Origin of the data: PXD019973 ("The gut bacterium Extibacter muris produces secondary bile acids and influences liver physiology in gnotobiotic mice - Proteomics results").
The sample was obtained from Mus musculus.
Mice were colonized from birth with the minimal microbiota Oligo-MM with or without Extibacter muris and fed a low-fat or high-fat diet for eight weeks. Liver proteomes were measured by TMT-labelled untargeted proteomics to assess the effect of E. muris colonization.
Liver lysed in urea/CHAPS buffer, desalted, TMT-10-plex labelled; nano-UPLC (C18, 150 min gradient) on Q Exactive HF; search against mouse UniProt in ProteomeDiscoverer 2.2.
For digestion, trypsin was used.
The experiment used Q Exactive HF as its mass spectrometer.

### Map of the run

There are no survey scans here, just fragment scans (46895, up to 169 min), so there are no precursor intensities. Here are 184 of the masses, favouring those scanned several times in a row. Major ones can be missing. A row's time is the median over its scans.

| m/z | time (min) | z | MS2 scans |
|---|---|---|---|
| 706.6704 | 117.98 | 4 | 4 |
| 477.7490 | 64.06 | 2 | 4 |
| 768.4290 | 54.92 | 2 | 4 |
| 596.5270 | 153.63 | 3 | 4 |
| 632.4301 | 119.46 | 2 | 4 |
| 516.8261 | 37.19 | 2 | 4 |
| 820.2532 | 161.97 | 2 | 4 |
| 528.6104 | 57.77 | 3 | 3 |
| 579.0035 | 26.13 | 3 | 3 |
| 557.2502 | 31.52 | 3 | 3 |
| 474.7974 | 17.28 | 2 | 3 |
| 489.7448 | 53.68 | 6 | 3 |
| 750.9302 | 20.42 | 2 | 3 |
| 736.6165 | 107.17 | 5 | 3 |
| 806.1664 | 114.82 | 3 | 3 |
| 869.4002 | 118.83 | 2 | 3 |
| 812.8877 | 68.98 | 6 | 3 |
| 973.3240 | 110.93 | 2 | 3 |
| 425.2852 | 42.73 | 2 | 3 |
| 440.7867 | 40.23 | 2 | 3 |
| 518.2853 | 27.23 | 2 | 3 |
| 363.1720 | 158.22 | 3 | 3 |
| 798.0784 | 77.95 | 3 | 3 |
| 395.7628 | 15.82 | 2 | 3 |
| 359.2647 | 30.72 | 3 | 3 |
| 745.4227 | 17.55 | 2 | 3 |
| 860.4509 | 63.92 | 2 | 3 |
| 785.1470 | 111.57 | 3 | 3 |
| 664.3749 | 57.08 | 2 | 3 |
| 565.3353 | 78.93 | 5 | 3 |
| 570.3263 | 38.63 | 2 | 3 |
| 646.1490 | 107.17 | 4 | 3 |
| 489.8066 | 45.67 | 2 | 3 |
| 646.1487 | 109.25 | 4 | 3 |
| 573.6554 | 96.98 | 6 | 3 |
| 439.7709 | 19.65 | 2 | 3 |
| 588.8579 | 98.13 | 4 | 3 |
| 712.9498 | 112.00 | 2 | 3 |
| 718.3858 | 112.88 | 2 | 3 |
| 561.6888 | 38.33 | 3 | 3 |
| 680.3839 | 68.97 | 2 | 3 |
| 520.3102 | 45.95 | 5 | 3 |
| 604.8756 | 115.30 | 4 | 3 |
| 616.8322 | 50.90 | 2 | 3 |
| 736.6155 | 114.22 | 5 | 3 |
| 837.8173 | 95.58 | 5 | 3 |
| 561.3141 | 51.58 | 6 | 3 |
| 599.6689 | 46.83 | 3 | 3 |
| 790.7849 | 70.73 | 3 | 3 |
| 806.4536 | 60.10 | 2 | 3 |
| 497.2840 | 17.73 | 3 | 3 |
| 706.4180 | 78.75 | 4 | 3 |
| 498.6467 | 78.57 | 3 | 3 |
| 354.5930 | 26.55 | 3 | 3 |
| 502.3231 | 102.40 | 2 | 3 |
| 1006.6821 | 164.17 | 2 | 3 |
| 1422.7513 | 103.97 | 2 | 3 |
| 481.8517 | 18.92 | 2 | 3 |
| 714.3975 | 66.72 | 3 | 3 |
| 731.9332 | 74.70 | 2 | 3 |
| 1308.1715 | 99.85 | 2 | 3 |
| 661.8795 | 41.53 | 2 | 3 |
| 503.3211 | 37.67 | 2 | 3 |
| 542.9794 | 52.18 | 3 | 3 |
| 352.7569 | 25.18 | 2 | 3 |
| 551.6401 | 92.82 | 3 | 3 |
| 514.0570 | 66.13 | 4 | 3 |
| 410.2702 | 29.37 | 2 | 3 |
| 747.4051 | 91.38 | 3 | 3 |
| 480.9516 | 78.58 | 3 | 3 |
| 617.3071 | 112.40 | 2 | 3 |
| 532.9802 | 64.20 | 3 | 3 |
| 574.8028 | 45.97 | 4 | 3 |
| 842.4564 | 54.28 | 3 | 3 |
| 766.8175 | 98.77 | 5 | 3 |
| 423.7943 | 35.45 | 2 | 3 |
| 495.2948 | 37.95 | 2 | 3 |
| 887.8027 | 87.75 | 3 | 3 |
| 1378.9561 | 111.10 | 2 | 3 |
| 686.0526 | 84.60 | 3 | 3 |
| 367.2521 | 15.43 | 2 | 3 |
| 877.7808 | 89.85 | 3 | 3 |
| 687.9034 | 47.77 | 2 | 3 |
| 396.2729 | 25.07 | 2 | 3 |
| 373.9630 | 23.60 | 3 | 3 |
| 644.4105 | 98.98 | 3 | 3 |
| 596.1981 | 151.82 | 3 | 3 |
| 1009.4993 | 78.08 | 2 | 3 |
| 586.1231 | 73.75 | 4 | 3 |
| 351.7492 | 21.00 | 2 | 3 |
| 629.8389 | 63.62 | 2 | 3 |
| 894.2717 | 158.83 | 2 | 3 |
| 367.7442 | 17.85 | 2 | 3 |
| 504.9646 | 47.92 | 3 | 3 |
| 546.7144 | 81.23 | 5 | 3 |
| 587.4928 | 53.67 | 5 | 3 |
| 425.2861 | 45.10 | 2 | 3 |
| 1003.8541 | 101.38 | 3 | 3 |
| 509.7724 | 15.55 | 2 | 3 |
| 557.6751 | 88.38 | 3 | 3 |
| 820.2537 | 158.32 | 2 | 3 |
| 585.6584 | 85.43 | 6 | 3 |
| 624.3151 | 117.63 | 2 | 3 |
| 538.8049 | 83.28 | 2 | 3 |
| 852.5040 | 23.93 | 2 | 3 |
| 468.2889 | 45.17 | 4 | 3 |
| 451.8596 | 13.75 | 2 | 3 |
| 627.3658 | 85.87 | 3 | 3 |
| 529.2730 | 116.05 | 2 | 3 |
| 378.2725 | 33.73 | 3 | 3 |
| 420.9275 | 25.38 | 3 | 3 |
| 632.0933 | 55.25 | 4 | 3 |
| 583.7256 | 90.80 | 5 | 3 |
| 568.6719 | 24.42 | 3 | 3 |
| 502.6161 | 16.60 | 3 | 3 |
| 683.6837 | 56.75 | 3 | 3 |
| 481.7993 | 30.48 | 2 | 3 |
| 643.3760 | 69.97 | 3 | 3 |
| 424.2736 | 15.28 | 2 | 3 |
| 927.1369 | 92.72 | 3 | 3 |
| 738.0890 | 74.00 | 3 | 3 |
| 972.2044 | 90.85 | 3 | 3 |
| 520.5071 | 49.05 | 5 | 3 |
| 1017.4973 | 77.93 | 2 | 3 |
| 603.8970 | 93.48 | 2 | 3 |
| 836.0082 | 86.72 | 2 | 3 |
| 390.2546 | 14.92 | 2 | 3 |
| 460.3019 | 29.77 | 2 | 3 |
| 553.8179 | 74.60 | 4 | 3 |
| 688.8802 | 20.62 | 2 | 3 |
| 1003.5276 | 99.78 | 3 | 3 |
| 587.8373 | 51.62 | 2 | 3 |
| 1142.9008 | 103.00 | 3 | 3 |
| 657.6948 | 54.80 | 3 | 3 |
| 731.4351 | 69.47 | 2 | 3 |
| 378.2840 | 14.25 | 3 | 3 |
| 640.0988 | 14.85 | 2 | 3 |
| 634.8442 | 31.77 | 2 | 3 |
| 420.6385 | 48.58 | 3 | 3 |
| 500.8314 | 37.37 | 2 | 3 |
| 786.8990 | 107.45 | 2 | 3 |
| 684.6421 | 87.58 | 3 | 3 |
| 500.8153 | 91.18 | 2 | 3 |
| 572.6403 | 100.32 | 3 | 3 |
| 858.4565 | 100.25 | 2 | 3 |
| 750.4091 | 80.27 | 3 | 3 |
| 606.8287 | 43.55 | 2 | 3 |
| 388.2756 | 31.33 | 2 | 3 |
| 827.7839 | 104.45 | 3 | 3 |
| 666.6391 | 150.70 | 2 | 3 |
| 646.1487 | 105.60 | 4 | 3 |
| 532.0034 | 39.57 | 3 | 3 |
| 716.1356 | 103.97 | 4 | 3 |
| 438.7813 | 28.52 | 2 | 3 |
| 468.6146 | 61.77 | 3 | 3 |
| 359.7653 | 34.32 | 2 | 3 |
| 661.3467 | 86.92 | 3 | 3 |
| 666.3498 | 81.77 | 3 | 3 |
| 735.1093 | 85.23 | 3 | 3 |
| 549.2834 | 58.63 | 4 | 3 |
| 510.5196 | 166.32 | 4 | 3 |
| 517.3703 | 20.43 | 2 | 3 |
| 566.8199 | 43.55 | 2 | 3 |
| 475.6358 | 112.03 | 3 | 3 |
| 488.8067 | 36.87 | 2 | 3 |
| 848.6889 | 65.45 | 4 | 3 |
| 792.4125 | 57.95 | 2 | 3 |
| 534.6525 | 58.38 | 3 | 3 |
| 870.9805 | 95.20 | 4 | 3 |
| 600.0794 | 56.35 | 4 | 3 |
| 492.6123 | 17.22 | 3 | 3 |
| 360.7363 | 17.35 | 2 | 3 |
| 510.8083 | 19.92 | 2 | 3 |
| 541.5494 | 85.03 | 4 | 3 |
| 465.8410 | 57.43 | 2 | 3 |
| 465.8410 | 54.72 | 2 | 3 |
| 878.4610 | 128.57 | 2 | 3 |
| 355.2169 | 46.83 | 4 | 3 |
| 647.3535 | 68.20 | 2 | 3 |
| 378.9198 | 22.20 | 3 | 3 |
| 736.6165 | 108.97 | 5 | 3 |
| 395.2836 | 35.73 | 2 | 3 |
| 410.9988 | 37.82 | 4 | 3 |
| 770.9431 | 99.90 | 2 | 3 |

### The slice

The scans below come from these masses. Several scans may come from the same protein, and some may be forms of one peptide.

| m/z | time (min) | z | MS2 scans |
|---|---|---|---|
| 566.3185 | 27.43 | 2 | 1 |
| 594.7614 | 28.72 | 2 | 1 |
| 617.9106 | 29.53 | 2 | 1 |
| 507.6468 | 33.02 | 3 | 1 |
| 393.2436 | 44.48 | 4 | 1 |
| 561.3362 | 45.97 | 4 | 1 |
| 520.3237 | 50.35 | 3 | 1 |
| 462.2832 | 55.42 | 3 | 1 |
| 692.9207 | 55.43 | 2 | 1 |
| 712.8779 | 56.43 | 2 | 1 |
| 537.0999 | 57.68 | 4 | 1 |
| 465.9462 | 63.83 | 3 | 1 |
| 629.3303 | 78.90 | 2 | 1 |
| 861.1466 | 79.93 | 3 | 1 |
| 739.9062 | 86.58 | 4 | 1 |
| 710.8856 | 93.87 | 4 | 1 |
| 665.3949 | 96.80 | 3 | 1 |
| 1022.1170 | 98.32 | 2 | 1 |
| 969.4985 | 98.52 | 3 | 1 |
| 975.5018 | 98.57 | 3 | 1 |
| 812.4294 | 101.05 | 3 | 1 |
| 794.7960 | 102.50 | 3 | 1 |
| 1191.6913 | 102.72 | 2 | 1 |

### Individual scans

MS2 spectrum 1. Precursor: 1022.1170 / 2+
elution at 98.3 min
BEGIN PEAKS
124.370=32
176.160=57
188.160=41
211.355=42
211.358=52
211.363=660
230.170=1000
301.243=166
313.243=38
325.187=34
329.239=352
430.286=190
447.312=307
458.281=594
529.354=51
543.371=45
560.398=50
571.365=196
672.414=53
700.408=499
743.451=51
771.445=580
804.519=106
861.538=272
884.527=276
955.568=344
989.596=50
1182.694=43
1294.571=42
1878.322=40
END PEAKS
Peak labels:
y2: 447.312
y3: 560.398
y5: 804.519
y6: 861.538
y7: 989.596
y11++: 672.414
b1: 329.239
b2: 458.281
b3: 571.365
b4: 700.408
b5: 771.445
b6: 884.527
b7: 955.568
b9: 1182.694
a1: 301.243
a2: 430.286
a3: 543.371
a5: 743.451
whole tag: 230.170
Suggested sequence: [+229.1629]-VEIEAIAVQGPFIK[+229.1629]A (confidence 0.99)
Source protein: 2-iminobutanoate/2-iminopropanoate deaminase (Rida, P52760)

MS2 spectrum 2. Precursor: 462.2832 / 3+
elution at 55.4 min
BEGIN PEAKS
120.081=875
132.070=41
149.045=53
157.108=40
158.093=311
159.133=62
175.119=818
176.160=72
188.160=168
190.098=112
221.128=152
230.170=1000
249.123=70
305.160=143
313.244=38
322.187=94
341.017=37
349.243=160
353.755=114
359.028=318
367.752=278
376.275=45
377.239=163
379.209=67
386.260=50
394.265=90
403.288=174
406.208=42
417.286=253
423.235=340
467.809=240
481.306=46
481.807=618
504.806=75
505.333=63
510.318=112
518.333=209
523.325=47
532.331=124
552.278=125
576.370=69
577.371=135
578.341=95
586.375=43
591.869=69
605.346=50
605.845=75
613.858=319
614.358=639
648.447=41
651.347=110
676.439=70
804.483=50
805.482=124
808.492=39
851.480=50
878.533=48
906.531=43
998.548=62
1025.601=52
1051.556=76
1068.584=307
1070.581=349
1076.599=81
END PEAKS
Peak labels:
y1: 175.119
y2: 322.187
y3: 423.235
y4: 552.278
y5: 651.347
y6++: 504.806
b1: 377.239
b2++: 367.752
b3++: 417.286
b4++: 481.807
b5++: 532.331
y1-H2O: 157.108
y1-NH3: 158.093
y2-NH3: 305.160
y3-NH3: 406.208
b5-H2O++: 523.325
a1: 349.243
internal-TF-CO: 221.128
internal-TF: 249.123
internal-K[+229.1629]VE: 586.375
Imm-F: 120.081
whole tag: 230.170
Suggested sequence: [+229.1629]-FK[+229.1629]VETFR (confidence 0.99)
Source protein: Phosphatidylethanolamine-binding protein 1 (Pebp1, P70296)

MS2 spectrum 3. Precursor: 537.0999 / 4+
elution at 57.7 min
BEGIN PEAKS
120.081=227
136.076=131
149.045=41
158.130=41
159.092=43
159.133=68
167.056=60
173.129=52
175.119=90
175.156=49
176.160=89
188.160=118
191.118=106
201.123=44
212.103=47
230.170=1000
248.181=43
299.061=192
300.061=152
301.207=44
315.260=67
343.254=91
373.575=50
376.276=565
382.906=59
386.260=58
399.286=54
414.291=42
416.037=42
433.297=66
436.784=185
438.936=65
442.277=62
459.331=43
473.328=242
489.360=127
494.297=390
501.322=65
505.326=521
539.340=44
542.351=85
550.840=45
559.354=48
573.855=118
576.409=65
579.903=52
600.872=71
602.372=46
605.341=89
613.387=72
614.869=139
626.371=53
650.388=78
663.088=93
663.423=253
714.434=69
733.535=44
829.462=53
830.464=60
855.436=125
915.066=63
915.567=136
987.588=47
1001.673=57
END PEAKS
Peak labels:
y1: 376.276
y2: 733.535
y4++: 459.331
y6++: 579.903
b1: 343.254
b4++: 436.784
b5: 987.588
b5++: 494.297
b6++: 550.840
b7++: 614.869
b8++: 650.388
y9-H2O++: 714.434
a1: 315.260
whole tag: 230.170
Suggested sequence: [+229.1629]-LK[+229.1629]GDDLQAIK[+229.1629]K[+229.1629] (confidence 0.99)
Source protein: Heterogeneous nuclear ribonucleoproteins C1/C2 (Hnrnpc, Q9Z204)

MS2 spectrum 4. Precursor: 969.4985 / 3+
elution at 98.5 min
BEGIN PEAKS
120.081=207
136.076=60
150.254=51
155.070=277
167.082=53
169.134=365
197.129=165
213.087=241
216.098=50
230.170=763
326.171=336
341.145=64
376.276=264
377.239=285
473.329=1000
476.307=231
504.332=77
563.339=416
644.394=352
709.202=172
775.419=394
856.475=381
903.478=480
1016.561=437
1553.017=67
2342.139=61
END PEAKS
Peak labels:
y1: 376.276
y2: 473.329
y4: 644.394
y6: 856.475
b1: 377.239
b2: 476.307
b3: 563.339
b5: 775.419
b6: 903.478
b7: 1016.561
internal-PV-CO: 169.134
internal-PV: 197.129
internal-PD: 213.087
internal-GGT: 216.098
internal-PVE: 326.171
internal-PDQ: 341.145
Imm-F: 120.081
whole tag: 230.170
Suggested sequence: [+229.1629]-FVSPDQLPVEFGGTMTDPDGNPK[+229.1629] (confidence 0.90)
Source protein: SEC14-like protein 4 (Sec14l4, Q8R0F9)

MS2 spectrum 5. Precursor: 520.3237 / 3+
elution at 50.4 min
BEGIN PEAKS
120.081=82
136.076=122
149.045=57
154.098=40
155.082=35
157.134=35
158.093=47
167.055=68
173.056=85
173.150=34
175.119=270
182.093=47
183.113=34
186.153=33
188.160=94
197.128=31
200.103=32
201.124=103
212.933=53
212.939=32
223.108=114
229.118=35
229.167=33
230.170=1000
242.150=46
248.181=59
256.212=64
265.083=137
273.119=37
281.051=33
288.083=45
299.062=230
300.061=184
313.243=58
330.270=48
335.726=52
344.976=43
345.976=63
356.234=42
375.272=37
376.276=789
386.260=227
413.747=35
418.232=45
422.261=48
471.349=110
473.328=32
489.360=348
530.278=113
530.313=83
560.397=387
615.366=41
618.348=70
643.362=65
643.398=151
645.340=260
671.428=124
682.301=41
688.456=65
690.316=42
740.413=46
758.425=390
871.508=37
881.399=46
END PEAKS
Peak labels:
y1: 376.276
y2: 489.360
y3: 560.397
y4: 688.456
b2: 471.349
b4: 643.398
b5: 758.425
b6: 871.508
y4-NH3: 671.428
b5-H2O: 740.413
internal-GDD: 288.083
internal-K[+229.1629]GD: 530.313
internal-K[+229.1629]GDD: 645.340
whole tag: 230.170
Suggested sequence: LK[+229.1629]GDDLQAIK[+229.1629] (confidence 0.99)
Source protein: Heterogeneous nuclear ribonucleoproteins C1/C2 (Hnrnpc, Q9Z204)

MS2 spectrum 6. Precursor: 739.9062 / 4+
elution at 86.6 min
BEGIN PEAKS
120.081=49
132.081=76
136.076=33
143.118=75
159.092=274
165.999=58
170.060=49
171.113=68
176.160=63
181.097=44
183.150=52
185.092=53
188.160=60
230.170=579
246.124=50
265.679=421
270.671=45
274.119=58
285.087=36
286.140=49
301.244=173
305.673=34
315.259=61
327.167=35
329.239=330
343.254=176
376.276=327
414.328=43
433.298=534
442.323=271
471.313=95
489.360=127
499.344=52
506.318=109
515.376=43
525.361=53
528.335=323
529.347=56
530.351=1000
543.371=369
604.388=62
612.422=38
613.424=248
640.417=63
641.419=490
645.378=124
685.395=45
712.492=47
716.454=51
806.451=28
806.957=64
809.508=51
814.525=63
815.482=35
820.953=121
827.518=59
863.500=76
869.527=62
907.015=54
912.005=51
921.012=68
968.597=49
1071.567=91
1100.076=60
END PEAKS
Peak labels:
y1: 376.276
y2: 433.298
y3: 530.351
y3++: 265.679
y4: 645.378
y6: 815.482
b1: 329.239
b2: 442.323
b3: 543.371
b6: 869.527
b7: 968.597
b10++: 685.395
b13++: 820.953
b15++: 921.012
b17++: 1071.567
b18++: 1100.076
b3-H2O: 525.361
b15-H2O++: 912.005
a1: 301.244
a2: 414.328
a3: 515.376
internal-GL-CO: 143.118
internal-GL: 171.113
internal-PS: 185.092
internal-SW-CO: 246.124
internal-SW: 274.119
internal-DGL: 286.140
internal-PTQ: 327.167
Imm-W: 159.092
whole tag: 230.170
Suggested sequence: [+229.1629]-VLTPTQVMNRPSSISWDGLDPGK[+229.1629] (confidence 0.99)
Source protein: Phosphatidylethanolamine-binding protein 1 (Pebp1, P70296)

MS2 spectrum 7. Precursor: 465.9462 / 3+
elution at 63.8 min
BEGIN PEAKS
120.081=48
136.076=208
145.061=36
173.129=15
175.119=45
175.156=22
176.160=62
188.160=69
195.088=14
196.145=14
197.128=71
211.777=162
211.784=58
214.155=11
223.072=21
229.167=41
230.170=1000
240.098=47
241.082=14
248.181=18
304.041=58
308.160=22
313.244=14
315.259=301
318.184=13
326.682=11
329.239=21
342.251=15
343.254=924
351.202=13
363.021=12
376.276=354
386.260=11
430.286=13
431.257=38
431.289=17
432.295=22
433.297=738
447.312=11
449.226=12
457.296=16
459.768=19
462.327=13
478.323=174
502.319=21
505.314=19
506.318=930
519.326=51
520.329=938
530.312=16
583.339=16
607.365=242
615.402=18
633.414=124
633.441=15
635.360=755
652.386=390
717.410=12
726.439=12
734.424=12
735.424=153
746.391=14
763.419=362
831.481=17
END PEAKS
Peak labels:
y1: 376.276
y2: 433.297
y3: 520.329
y4: 633.414
b1: 343.254
b2: 506.318
b3: 635.360
b4: 763.419
y3-H2O: 502.319
y4-H2O: 615.402
b4-NH3: 746.391
a1: 315.259
a2: 478.323
a3: 607.365
a4: 735.424
internal-SG: 145.061
Imm-Y: 136.076
whole tag: 230.170
Suggested sequence: [+229.1629]-LYEQLSGK[+229.1629] (confidence 0.99)
Source protein: Phosphatidylethanolamine-binding protein 1 (Pebp1, P70296)

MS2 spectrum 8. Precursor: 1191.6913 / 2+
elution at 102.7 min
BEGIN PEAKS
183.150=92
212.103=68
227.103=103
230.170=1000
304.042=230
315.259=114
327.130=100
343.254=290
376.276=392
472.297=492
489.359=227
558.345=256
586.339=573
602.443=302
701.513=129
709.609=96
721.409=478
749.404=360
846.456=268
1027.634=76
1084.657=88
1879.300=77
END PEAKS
Peak labels:
y1: 376.276
y2: 489.359
y3: 602.443
y4: 701.513
y7: 1027.634
y8: 1084.657
b1: 343.254
b2: 472.297
b3: 586.339
b4: 749.404
b5: 846.456
a1: 315.259
a3: 558.345
a4: 721.409
internal-PN: 212.103
internal-PE: 227.103
internal-PND: 327.130
whole tag: 230.170
Suggested sequence: [+229.1629]-LENYPIPELGPNDVLLK[+229.1629] (confidence 0.99)
Source protein: Sorbitol dehydrogenase (Sord, Q64442)

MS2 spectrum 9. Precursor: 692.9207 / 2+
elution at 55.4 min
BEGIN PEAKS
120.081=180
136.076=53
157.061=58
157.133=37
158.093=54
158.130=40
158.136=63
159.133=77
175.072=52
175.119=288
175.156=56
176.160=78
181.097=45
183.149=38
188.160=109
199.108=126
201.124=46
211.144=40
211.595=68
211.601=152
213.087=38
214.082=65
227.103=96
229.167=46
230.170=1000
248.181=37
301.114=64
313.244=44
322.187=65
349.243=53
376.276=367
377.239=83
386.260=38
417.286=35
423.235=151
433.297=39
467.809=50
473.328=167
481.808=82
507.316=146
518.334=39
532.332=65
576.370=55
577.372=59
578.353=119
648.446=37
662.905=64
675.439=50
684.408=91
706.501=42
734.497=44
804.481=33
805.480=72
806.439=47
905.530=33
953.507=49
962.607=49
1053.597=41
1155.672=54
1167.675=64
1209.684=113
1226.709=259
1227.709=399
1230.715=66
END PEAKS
Same neutral mass as scan 2, in a different charge state and at about the same time. Recurring here: that scan's b1, b4++, b5++, y1, y2 and y3.
Peak labels:
y1: 175.119
y2: 322.187
y3: 423.235
b1: 377.239
b2: 734.497
b4: 962.607
b4++: 481.808
b5++: 532.332
y1-NH3: 158.093
a1: 349.243
a2: 706.501
prec-NH3++: 684.408
Imm-F: 120.081
whole tag: 230.170
Suggested sequence: [+229.1629]-FK[+229.1629]VETFR (confidence 0.99)
Source protein: Phosphatidylethanolamine-binding protein 1 (Pebp1, P70296)

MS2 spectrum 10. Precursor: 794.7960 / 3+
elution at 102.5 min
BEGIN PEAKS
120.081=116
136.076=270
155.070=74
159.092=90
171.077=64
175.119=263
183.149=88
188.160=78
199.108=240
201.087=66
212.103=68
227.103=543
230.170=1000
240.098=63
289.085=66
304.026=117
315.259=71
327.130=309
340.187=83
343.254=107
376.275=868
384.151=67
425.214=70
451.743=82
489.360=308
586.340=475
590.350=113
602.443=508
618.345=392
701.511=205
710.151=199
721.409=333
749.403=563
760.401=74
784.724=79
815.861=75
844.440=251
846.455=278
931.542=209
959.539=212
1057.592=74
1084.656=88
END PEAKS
The same neutral mass as scan 8, in a different charge state and at about the same time. Shared peaks include scan 8's b3, b4, b5, y1, y2, y3, y4 and y8.
Peak labels:
y1: 376.275
y2: 489.360
y3: 602.443
y4: 701.511
y8: 1084.656
b1: 343.254
b3: 586.340
b4: 749.403
b5: 846.455
b6: 959.539
a1: 315.259
a4: 721.409
a6: 931.542
internal-PE-CO: 199.108
internal-PN: 212.103
internal-PE: 227.103
internal-PND: 327.130
internal-IPE: 340.187
internal-GPND: 384.151
Imm-Y: 136.076
whole tag: 230.170
Suggested sequence: [+229.1629]-LENYPIPELGPNDVLLK[+229.1629] (confidence 0.99)
Source protein: Sorbitol dehydrogenase (Sord, Q64442)

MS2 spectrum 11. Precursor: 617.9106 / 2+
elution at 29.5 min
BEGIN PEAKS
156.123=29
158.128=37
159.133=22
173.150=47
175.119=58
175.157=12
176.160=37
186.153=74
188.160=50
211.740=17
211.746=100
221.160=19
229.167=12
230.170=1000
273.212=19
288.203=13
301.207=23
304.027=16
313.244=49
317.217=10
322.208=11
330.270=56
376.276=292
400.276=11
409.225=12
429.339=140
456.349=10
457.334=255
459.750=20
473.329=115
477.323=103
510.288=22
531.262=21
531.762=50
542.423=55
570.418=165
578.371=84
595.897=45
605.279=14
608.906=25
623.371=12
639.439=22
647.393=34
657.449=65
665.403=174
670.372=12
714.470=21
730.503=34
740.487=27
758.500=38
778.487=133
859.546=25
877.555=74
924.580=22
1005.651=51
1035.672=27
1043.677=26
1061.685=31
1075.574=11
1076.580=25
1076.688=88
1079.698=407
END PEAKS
Peak labels:
y1: 376.276
y2: 477.323
y3: 578.371
y4: 665.403
y5: 778.487
y6: 877.555
b2: 457.334
b3: 570.418
b4: 657.449
b5: 758.500
b6: 859.546
y4-H2O: 647.393
b4-H2O: 639.439
b5-H2O: 740.487
a1: 330.270
a2: 429.339
a3: 542.423
a5: 730.503
prec-H2O++: 608.906
whole tag: 230.170
Suggested sequence: K[+229.1629]VISTTK[+229.1629] (confidence 0.90)
Source protein: 2-iminobutanoate/2-iminopropanoate deaminase (Rida, P52760) (or a close relative)

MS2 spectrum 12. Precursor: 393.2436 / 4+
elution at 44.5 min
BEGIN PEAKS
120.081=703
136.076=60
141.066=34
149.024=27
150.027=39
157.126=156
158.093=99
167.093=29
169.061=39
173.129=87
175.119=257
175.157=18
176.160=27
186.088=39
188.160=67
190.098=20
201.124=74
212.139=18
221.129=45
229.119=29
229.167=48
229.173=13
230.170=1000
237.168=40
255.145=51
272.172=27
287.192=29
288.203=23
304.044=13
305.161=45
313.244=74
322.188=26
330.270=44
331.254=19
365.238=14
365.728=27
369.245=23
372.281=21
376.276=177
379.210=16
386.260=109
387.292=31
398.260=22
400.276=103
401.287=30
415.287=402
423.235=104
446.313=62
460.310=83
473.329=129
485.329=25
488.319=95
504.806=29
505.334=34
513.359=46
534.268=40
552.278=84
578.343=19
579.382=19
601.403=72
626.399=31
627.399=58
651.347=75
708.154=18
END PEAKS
Relative to scan 2, this peptide measures about 185.12 Da heavier. Shared peaks include scan 2's y1, y2, y3, y4, y5 and y6++. Shifted by that mass, divided by the ion's charge: scan 2's b2++ to 460.310 (b4++ here).
Peak labels:
y1: 175.119
y2: 322.188
y3: 423.235
y4: 552.278
y5: 651.347
y6++: 504.806
y7++: 578.343
b2: 415.287
b4++: 460.310
y1-NH3: 158.093
y2-NH3: 305.161
y4-H2O: 534.268
b2-NH3: 398.260
a2: 387.292
Imm-F: 120.081
whole tag: 230.170
Suggested sequence: GK[+229.1629]FK[+229.1629]VETFR (confidence 0.99)
Source protein: Phosphatidylethanolamine-binding protein 1 (Pebp1, P70296)

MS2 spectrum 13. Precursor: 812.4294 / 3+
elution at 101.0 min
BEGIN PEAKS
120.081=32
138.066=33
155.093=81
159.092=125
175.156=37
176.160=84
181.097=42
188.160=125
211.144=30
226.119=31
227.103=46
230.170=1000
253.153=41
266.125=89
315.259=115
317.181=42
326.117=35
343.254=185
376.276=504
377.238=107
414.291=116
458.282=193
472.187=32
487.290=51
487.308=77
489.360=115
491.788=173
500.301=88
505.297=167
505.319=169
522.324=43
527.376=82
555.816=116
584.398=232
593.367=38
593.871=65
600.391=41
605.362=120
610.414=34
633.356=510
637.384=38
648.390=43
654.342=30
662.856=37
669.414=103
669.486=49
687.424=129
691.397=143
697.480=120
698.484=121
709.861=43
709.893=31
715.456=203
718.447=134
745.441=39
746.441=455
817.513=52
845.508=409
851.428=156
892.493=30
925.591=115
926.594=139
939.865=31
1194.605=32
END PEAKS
Peak labels:
y1: 376.276
y2: 505.319
y3: 691.397
y4: 851.428
y7: 1194.605
b1: 377.238
b2: 505.297
b3: 633.356
b4: 746.441
b5: 845.508
b6++: 491.788
b7++: 555.816
y2-H2O: 487.308
b2-H2O: 487.290
b9-H2O++: 662.856
a3: 605.362
a4: 718.447
a5: 817.513
internal-HQ: 266.125
Imm-F: 120.081
Imm-W: 159.092
whole tag: 230.170
Suggested sequence: [+229.1629]-FQQLVHQMTELC[+57.0215]WEK[+229.1629] (confidence 0.99)
Source protein: Mitochondrial import inner membrane translocase subunit Tim8 A (Timm8a1, Q9WVA2)
Probably co-isolated: [+229.1629]-IALGIPLPEIK[+229.1629] (2+, m/z 811.54): b2 414.291, y2 489.360, b3 527.376, b4 584.398, b5 697.480, y4 715.456, y6 925.591

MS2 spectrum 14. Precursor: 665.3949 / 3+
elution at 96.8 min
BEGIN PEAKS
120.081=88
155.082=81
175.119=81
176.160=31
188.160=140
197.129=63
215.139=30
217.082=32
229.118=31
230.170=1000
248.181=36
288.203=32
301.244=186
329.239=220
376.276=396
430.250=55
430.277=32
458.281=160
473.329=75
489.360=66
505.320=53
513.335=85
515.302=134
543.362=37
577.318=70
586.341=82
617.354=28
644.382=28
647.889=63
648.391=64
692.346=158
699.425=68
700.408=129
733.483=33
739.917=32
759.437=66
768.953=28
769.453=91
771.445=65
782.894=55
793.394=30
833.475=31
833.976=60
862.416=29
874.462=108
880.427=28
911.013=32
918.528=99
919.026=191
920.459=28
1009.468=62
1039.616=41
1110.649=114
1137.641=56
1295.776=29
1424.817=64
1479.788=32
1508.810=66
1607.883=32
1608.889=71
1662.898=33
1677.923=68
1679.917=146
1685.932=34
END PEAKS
Peak labels: no assignments
Suggested sequence: none found

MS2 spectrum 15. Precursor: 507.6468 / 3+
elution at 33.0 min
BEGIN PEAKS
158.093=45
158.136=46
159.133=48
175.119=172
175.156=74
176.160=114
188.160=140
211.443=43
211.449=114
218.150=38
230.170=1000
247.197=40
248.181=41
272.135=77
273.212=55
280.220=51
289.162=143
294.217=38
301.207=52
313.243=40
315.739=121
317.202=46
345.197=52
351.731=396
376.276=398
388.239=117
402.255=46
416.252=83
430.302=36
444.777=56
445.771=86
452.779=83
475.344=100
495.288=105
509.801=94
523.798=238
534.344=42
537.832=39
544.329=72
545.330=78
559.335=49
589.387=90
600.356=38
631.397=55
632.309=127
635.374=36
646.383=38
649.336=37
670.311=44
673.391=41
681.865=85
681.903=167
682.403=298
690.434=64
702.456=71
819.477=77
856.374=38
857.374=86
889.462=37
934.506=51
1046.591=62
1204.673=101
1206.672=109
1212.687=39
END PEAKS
Peak labels:
y1: 376.276
y2: 475.344
y3: 589.387
y4: 690.434
y5: 819.477
y6: 934.506
b1++: 294.217
b2: 702.456
b2++: 351.731
b3++: 416.252
b5: 1046.591
b5++: 523.798
whole tag: 230.170
Suggested sequence: [+229.1629]-K[+229.1629]DETNVK[+229.1629] (confidence 0.99)
Source protein: Heterogeneous nuclear ribonucleoproteins C1/C2 (Hnrnpc, Q9Z204)

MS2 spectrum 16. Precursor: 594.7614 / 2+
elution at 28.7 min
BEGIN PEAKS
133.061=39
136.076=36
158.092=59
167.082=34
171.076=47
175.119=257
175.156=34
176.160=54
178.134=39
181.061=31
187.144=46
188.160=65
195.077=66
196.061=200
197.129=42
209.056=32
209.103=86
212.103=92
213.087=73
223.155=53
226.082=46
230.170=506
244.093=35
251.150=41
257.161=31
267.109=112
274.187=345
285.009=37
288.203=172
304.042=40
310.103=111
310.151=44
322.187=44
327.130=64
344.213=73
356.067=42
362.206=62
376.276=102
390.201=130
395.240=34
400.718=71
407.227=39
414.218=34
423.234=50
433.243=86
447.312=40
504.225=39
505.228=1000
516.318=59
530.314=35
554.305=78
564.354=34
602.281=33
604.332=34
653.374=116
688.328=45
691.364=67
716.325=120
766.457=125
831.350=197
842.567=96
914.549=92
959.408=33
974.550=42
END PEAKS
Peak labels:
b1: 390.201
b2: 505.228
b3: 602.281
b4: 716.325
b5: 831.350
b6: 959.408
y2-H2O: 212.103
y2-NH3: 213.087
a1: 362.206
a4: 688.328
internal-DPN: 327.130
whole tag: 230.170
Suggested sequence: [+229.1629]-C[+57.0215]DPNDQNP (confidence 0.98)
Source protein: Sorbitol dehydrogenase (Sord, Q64442)

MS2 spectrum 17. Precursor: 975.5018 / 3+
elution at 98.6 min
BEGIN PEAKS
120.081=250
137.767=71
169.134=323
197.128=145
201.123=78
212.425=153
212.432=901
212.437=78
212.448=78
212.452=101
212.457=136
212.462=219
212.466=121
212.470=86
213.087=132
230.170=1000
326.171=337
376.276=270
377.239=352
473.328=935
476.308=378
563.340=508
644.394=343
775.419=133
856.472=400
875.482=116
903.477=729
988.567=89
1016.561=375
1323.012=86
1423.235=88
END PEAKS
Peak labels:
y1: 376.276
y2: 473.328
y4: 644.394
y6: 856.472
b1: 377.239
b2: 476.308
b3: 563.340
b5: 775.419
b6: 903.477
b7: 1016.561
a6: 875.482
a7: 988.567
internal-PV-CO: 169.134
internal-PV: 197.128
internal-PD: 213.087
internal-PVE: 326.171
Imm-F: 120.081
whole tag: 230.170
Suggested sequence: [+229.1629]-FVSPDQLPVEFGGTM[+15.9949]TDPDGNPK[+229.1629] picked at isotope +2 (confidence 0.75); [+229.1629]-FVSPDQLP[+15.9949]VEFGGTMTDPDGNPK[+229.1629] picked at isotope +2 (confidence 0.15)
Source protein: SEC14-like protein 4 (Sec14l4, Q8R0F9)

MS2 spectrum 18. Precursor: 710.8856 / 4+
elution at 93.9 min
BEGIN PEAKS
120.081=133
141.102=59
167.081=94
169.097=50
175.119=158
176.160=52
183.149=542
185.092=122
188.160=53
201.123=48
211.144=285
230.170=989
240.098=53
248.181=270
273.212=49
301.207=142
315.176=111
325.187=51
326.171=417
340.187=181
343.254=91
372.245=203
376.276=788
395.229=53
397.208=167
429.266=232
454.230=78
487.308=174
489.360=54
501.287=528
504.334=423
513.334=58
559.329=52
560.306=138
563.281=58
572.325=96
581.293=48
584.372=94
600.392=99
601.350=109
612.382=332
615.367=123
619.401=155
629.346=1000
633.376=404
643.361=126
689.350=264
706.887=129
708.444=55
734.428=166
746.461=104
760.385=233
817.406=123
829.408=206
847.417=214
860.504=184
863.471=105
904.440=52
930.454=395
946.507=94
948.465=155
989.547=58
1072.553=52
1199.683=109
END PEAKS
Peak labels:
y1: 376.276
y2: 504.334
y3: 633.376
y4: 746.461
y5: 860.504
y6: 989.547
y8: 1199.683
b1: 301.207
b2: 372.245
b3: 501.287
b4: 629.346
b5: 760.385
b6: 847.417
b7: 948.465
y2-NH3: 487.308
y3-H2O: 615.367
b6-H2O: 829.408
b7-H2O: 930.454
a1: 273.212
a4: 601.350
internal-AP-CO: 141.102
internal-PS-H2O: 167.081
internal-AP: 169.097
internal-LP-CO: 183.149
internal-PS: 185.092
internal-LP: 211.144
internal-PID: 326.171
internal-PLE: 340.187
internal-PSPL: 395.229
internal-PIDA: 397.208
internal-PLEN: 454.230
internal-PIDAPS: 581.293
whole tag: 230.170
Suggested sequence: [+229.1629]-AAEQMSTLPIDAPSPLENLEQK[+229.1629] (confidence 0.99)
Source protein: Microtubule-associated protein 4 (Map4, P27546)

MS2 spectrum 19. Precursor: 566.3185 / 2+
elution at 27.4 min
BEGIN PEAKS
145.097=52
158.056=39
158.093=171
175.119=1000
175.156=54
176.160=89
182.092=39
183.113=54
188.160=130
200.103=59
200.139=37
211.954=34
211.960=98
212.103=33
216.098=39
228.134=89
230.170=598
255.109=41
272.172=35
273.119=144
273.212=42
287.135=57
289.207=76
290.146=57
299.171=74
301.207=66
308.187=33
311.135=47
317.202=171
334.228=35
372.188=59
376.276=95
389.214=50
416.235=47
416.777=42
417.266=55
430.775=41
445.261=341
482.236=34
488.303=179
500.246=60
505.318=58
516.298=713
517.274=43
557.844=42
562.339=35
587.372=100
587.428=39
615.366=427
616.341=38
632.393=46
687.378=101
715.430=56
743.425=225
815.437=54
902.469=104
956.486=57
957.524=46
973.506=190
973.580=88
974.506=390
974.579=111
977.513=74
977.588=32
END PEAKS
Peak labels:
y1: 175.119
y2: 290.146
y3: 389.214
y4: 517.274
y5: 616.341
y6: 687.378
y7: 815.437
b1: 317.202
b2: 445.261
b3: 516.298
b4: 615.366
b5: 743.425
b7: 957.524
y1-NH3: 158.093
y2-NH3: 273.119
y3-NH3: 372.188
y4-NH3: 500.246
a1: 289.207
a2: 417.266
a3: 488.303
a4: 587.372
a5: 715.430
internal-QA: 200.103
internal-VQ-CO: 200.139
internal-VQ: 228.134
internal-QAV: 299.171
whole tag: 230.170
Suggested sequence: [+229.1629]-SQAVQVDR (confidence 0.99)
Source protein: 2-iminobutanoate/2-iminopropanoate deaminase (Rida, P52760)

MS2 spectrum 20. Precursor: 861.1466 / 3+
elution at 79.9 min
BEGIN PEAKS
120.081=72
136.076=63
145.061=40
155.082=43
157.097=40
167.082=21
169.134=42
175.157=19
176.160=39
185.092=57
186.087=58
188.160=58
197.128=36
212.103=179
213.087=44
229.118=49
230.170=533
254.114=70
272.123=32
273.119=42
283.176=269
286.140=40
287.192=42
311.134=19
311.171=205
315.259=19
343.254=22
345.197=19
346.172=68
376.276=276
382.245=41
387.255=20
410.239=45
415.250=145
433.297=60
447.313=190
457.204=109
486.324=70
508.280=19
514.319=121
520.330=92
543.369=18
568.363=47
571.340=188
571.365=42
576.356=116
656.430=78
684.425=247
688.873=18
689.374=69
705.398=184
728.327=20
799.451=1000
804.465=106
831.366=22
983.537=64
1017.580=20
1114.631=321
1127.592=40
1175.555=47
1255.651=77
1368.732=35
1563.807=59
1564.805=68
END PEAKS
Peak labels:
y1: 376.276
y2: 447.313
y3: 576.356
y4: 705.398
y5: 804.465
y8: 1017.580
y9: 1114.631
b1: 287.192
b2: 415.250
b3: 514.319
b4: 571.340
b5: 684.425
b6: 799.451
b8: 983.537
b10: 1127.592
b11: 1255.651
b12: 1368.732
a2: 387.255
a3: 486.324
a5: 656.430
internal-SG: 145.061
internal-PG: 155.082
internal-VG: 157.097
internal-PS-H2O: 167.082
internal-VP-CO: 169.134
internal-PS: 185.092
internal-GQ: 186.087
internal-VP: 197.128
internal-PGG: 212.103
internal-DP: 213.087
internal-LD: 229.118
internal-PSS-H2O: 254.114
internal-PSS: 272.123
internal-SGQ: 273.119
internal-GLD: 286.140
internal-VPGG: 311.171
internal-PGGVV: 410.239
internal-PSSGQ: 457.204
whole tag: 230.170
Suggested sequence: [+229.1629]-GQVGLDPSSGQLVPGGVVEEAK[+229.1629] (confidence 0.99)
Source protein: 2-iminobutanoate/2-iminopropanoate deaminase (Rida, P52760)

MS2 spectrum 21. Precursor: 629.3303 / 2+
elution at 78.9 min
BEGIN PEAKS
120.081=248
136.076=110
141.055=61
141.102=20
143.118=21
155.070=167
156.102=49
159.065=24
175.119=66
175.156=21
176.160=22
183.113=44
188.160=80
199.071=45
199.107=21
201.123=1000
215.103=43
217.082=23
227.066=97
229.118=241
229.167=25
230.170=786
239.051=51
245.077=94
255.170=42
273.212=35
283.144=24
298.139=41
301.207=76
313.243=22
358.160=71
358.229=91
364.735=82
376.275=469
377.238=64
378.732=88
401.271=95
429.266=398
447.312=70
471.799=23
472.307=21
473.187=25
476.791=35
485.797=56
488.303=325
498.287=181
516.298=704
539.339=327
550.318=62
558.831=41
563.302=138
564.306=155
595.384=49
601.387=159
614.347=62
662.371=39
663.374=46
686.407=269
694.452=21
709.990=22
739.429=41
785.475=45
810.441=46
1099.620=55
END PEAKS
Peak labels:
y1: 376.275
y2: 539.339
y3: 686.407
y4: 785.475
b2: 229.118
b3: 358.160
b4: 473.187
y7-NH3++: 563.302
a2: 201.123
Imm-F: 120.081
Imm-Y: 136.076
whole tag: 230.170
Suggested sequence: DIEDVFYK[+229.1629] (confidence 0.99)
Source protein: Serine/arginine-rich splicing factor 1 (Srsf1, Q6PDM2)

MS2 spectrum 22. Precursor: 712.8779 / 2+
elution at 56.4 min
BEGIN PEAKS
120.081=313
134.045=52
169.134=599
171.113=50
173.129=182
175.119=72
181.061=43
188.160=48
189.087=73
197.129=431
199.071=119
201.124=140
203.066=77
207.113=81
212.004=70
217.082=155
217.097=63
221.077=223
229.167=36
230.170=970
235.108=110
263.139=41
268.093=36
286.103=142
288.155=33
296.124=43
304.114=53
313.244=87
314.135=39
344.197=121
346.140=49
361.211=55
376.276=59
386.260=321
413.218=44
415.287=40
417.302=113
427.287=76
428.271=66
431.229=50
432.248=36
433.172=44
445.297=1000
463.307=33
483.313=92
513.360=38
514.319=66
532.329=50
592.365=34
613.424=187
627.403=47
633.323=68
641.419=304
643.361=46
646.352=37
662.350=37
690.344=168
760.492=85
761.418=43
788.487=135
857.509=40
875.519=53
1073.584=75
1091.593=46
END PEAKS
Peak labels:
y1: 134.045
y2: 221.077
b2: 445.297
b4: 641.419
b5: 788.487
b6: 875.519
b8: 1091.593
y2-H2O: 203.066
b2-H2O: 427.287
b2-NH3: 428.271
b6-H2O: 857.509
b8-H2O: 1073.584
a2: 417.302
a4: 613.424
a5: 760.492
internal-SES-H2O: 286.103
internal-SLS: 288.155
internal-SES: 304.114
internal-PVF: 344.197
internal-PVFS: 431.229
Imm-F: 120.081
whole tag: 230.170
Suggested sequence: SK[+229.1629]PVFSESLSD (confidence 0.99)
Source protein: Mitochondrial import inner membrane translocase subunit Tim8 A (Timm8a1, Q9WVA2)

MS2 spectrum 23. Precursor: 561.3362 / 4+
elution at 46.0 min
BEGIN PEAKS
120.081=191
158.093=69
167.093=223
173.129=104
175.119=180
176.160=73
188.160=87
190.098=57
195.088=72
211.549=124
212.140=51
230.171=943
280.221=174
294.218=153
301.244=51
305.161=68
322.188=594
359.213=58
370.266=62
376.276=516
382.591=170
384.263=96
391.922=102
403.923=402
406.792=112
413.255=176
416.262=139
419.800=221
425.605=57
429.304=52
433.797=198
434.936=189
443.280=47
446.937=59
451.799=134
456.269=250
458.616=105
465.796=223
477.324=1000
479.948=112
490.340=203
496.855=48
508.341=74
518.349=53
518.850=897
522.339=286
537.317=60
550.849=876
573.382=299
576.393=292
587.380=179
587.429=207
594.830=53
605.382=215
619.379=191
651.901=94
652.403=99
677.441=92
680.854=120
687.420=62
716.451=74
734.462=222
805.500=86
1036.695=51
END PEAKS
Peak labels:
y1: 376.276
y2: 477.324
y3: 576.393
y4: 677.441
y5: 734.462
y6: 805.500
b1: 587.429
b1++: 294.218
b3++: 416.262
b4++: 465.796
b5++: 522.339
b6++: 550.849
b7++: 619.379
b7+++: 413.255
b8+++: 456.269
b9+++: 479.948
y5-H2O: 716.451
b6-CH4SO: 1036.695
whole tag: 230.171
Suggested sequence: [+229.1629]-K[+229.1629]PM[+15.9949]VLGHEAAGTVTK[+229.1629] (confidence 0.99)
Source protein: Sorbitol dehydrogenase (Sord, Q64442)

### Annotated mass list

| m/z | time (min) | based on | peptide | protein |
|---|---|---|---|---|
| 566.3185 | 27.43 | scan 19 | [+229.1629]-SQAVQVDR | Rida |
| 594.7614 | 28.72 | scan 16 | [+229.1629]-C[+57.0215]DPNDQNP | Sord |
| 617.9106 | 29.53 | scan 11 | K[+229.1629]VISTTK[+229.1629] | Rida (or a close relative) |
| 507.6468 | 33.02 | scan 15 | [+229.1629]-K[+229.1629]DETNVK[+229.1629] | Hnrnpc |
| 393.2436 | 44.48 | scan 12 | GK[+229.1629]FK[+229.1629]VETFR | Pebp1 |
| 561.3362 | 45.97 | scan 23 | [+229.1629]-K[+229.1629]PM[+15.9949]VLGHEAAGTVTK[+229.1629] | Sord |
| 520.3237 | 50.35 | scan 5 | LK[+229.1629]GDDLQAIK[+229.1629] | Hnrnpc |
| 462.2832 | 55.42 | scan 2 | [+229.1629]-FK[+229.1629]VETFR | Pebp1 |
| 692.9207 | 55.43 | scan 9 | [+229.1629]-FK[+229.1629]VETFR | Pebp1 |
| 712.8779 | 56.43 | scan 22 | SK[+229.1629]PVFSESLSD | Timm8a1 |
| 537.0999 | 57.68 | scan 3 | [+229.1629]-LK[+229.1629]GDDLQAIK[+229.1629]K[+229.1629] | Hnrnpc |
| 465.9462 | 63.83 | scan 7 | [+229.1629]-LYEQLSGK[+229.1629] | Pebp1 |
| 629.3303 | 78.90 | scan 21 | DIEDVFYK[+229.1629] | Srsf1 |
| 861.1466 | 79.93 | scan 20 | [+229.1629]-GQVGLDPSSGQLVPGGVVEEAK[+229.1629] | Rida |
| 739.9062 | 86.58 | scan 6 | [+229.1629]-VLTPTQVMNRPSSISWDGLDPGK[+229.1629] | Pebp1 |
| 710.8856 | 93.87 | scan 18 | [+229.1629]-AAEQMSTLPIDAPSPLENLEQK[+229.1629] | Map4 |
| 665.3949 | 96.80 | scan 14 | unknown | - |
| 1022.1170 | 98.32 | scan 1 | [+229.1629]-VEIEAIAVQGPFIK[+229.1629]A | Rida |
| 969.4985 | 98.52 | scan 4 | [+229.1629]-FVSPDQLPVEFGGTMTDPDGNPK[+229.1629] | Sec14l4 |
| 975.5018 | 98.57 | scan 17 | [+229.1629]-FVSPDQLPVEFGGTM[+15.9949]TDPDGNPK[+229.1629] picked at isotope +2 (site uncertain) | Sec14l4 |
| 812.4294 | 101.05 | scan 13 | [+229.1629]-FQQLVHQMTELC[+57.0215]WEK[+229.1629] | Timm8a1 |
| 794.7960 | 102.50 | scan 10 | [+229.1629]-LENYPIPELGPNDVLLK[+229.1629] | Sord |
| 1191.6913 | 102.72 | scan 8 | [+229.1629]-LENYPIPELGPNDVLLK[+229.1629] | Sord |

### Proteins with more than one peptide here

- Scans 1, 11, 19 and 20: 4 peptides of 2-iminobutanoate/2-iminopropanoate deaminase (Rida, P52760). These scans cover residues 7-13, 22-29, 35-56 and 121-135 of its 135 residues. 1 of the peptides could also come from a close relative.
- Scans 2, 6, 7, 9 and 12: 4 peptides of Phosphatidylethanolamine-binding protein 1 (Pebp1, P70296). These scans cover residues 40-62, 147-155 and 180-187 of its 187 residues.
- Scans 3, 5 and 15: 3 peptides of Heterogeneous nuclear ribonucleoproteins C1/C2 (Hnrnpc, Q9Z204). These scans cover residues 189-199 and 252-258 of its 313 residues.
- Scans 8, 10, 16 and 23: 3 peptides of Sorbitol dehydrogenase (Sord, Q64442). These scans cover residues 22-38, 64-78 and 350-357 of its 357 residues.
- Scans 13 and 22: 2 peptides of Mitochondrial import inner membrane translocase subunit Tim8 A (Timm8a1, Q9WVA2). These scans cover residues 32-46 and 87-97 of its 97 residues.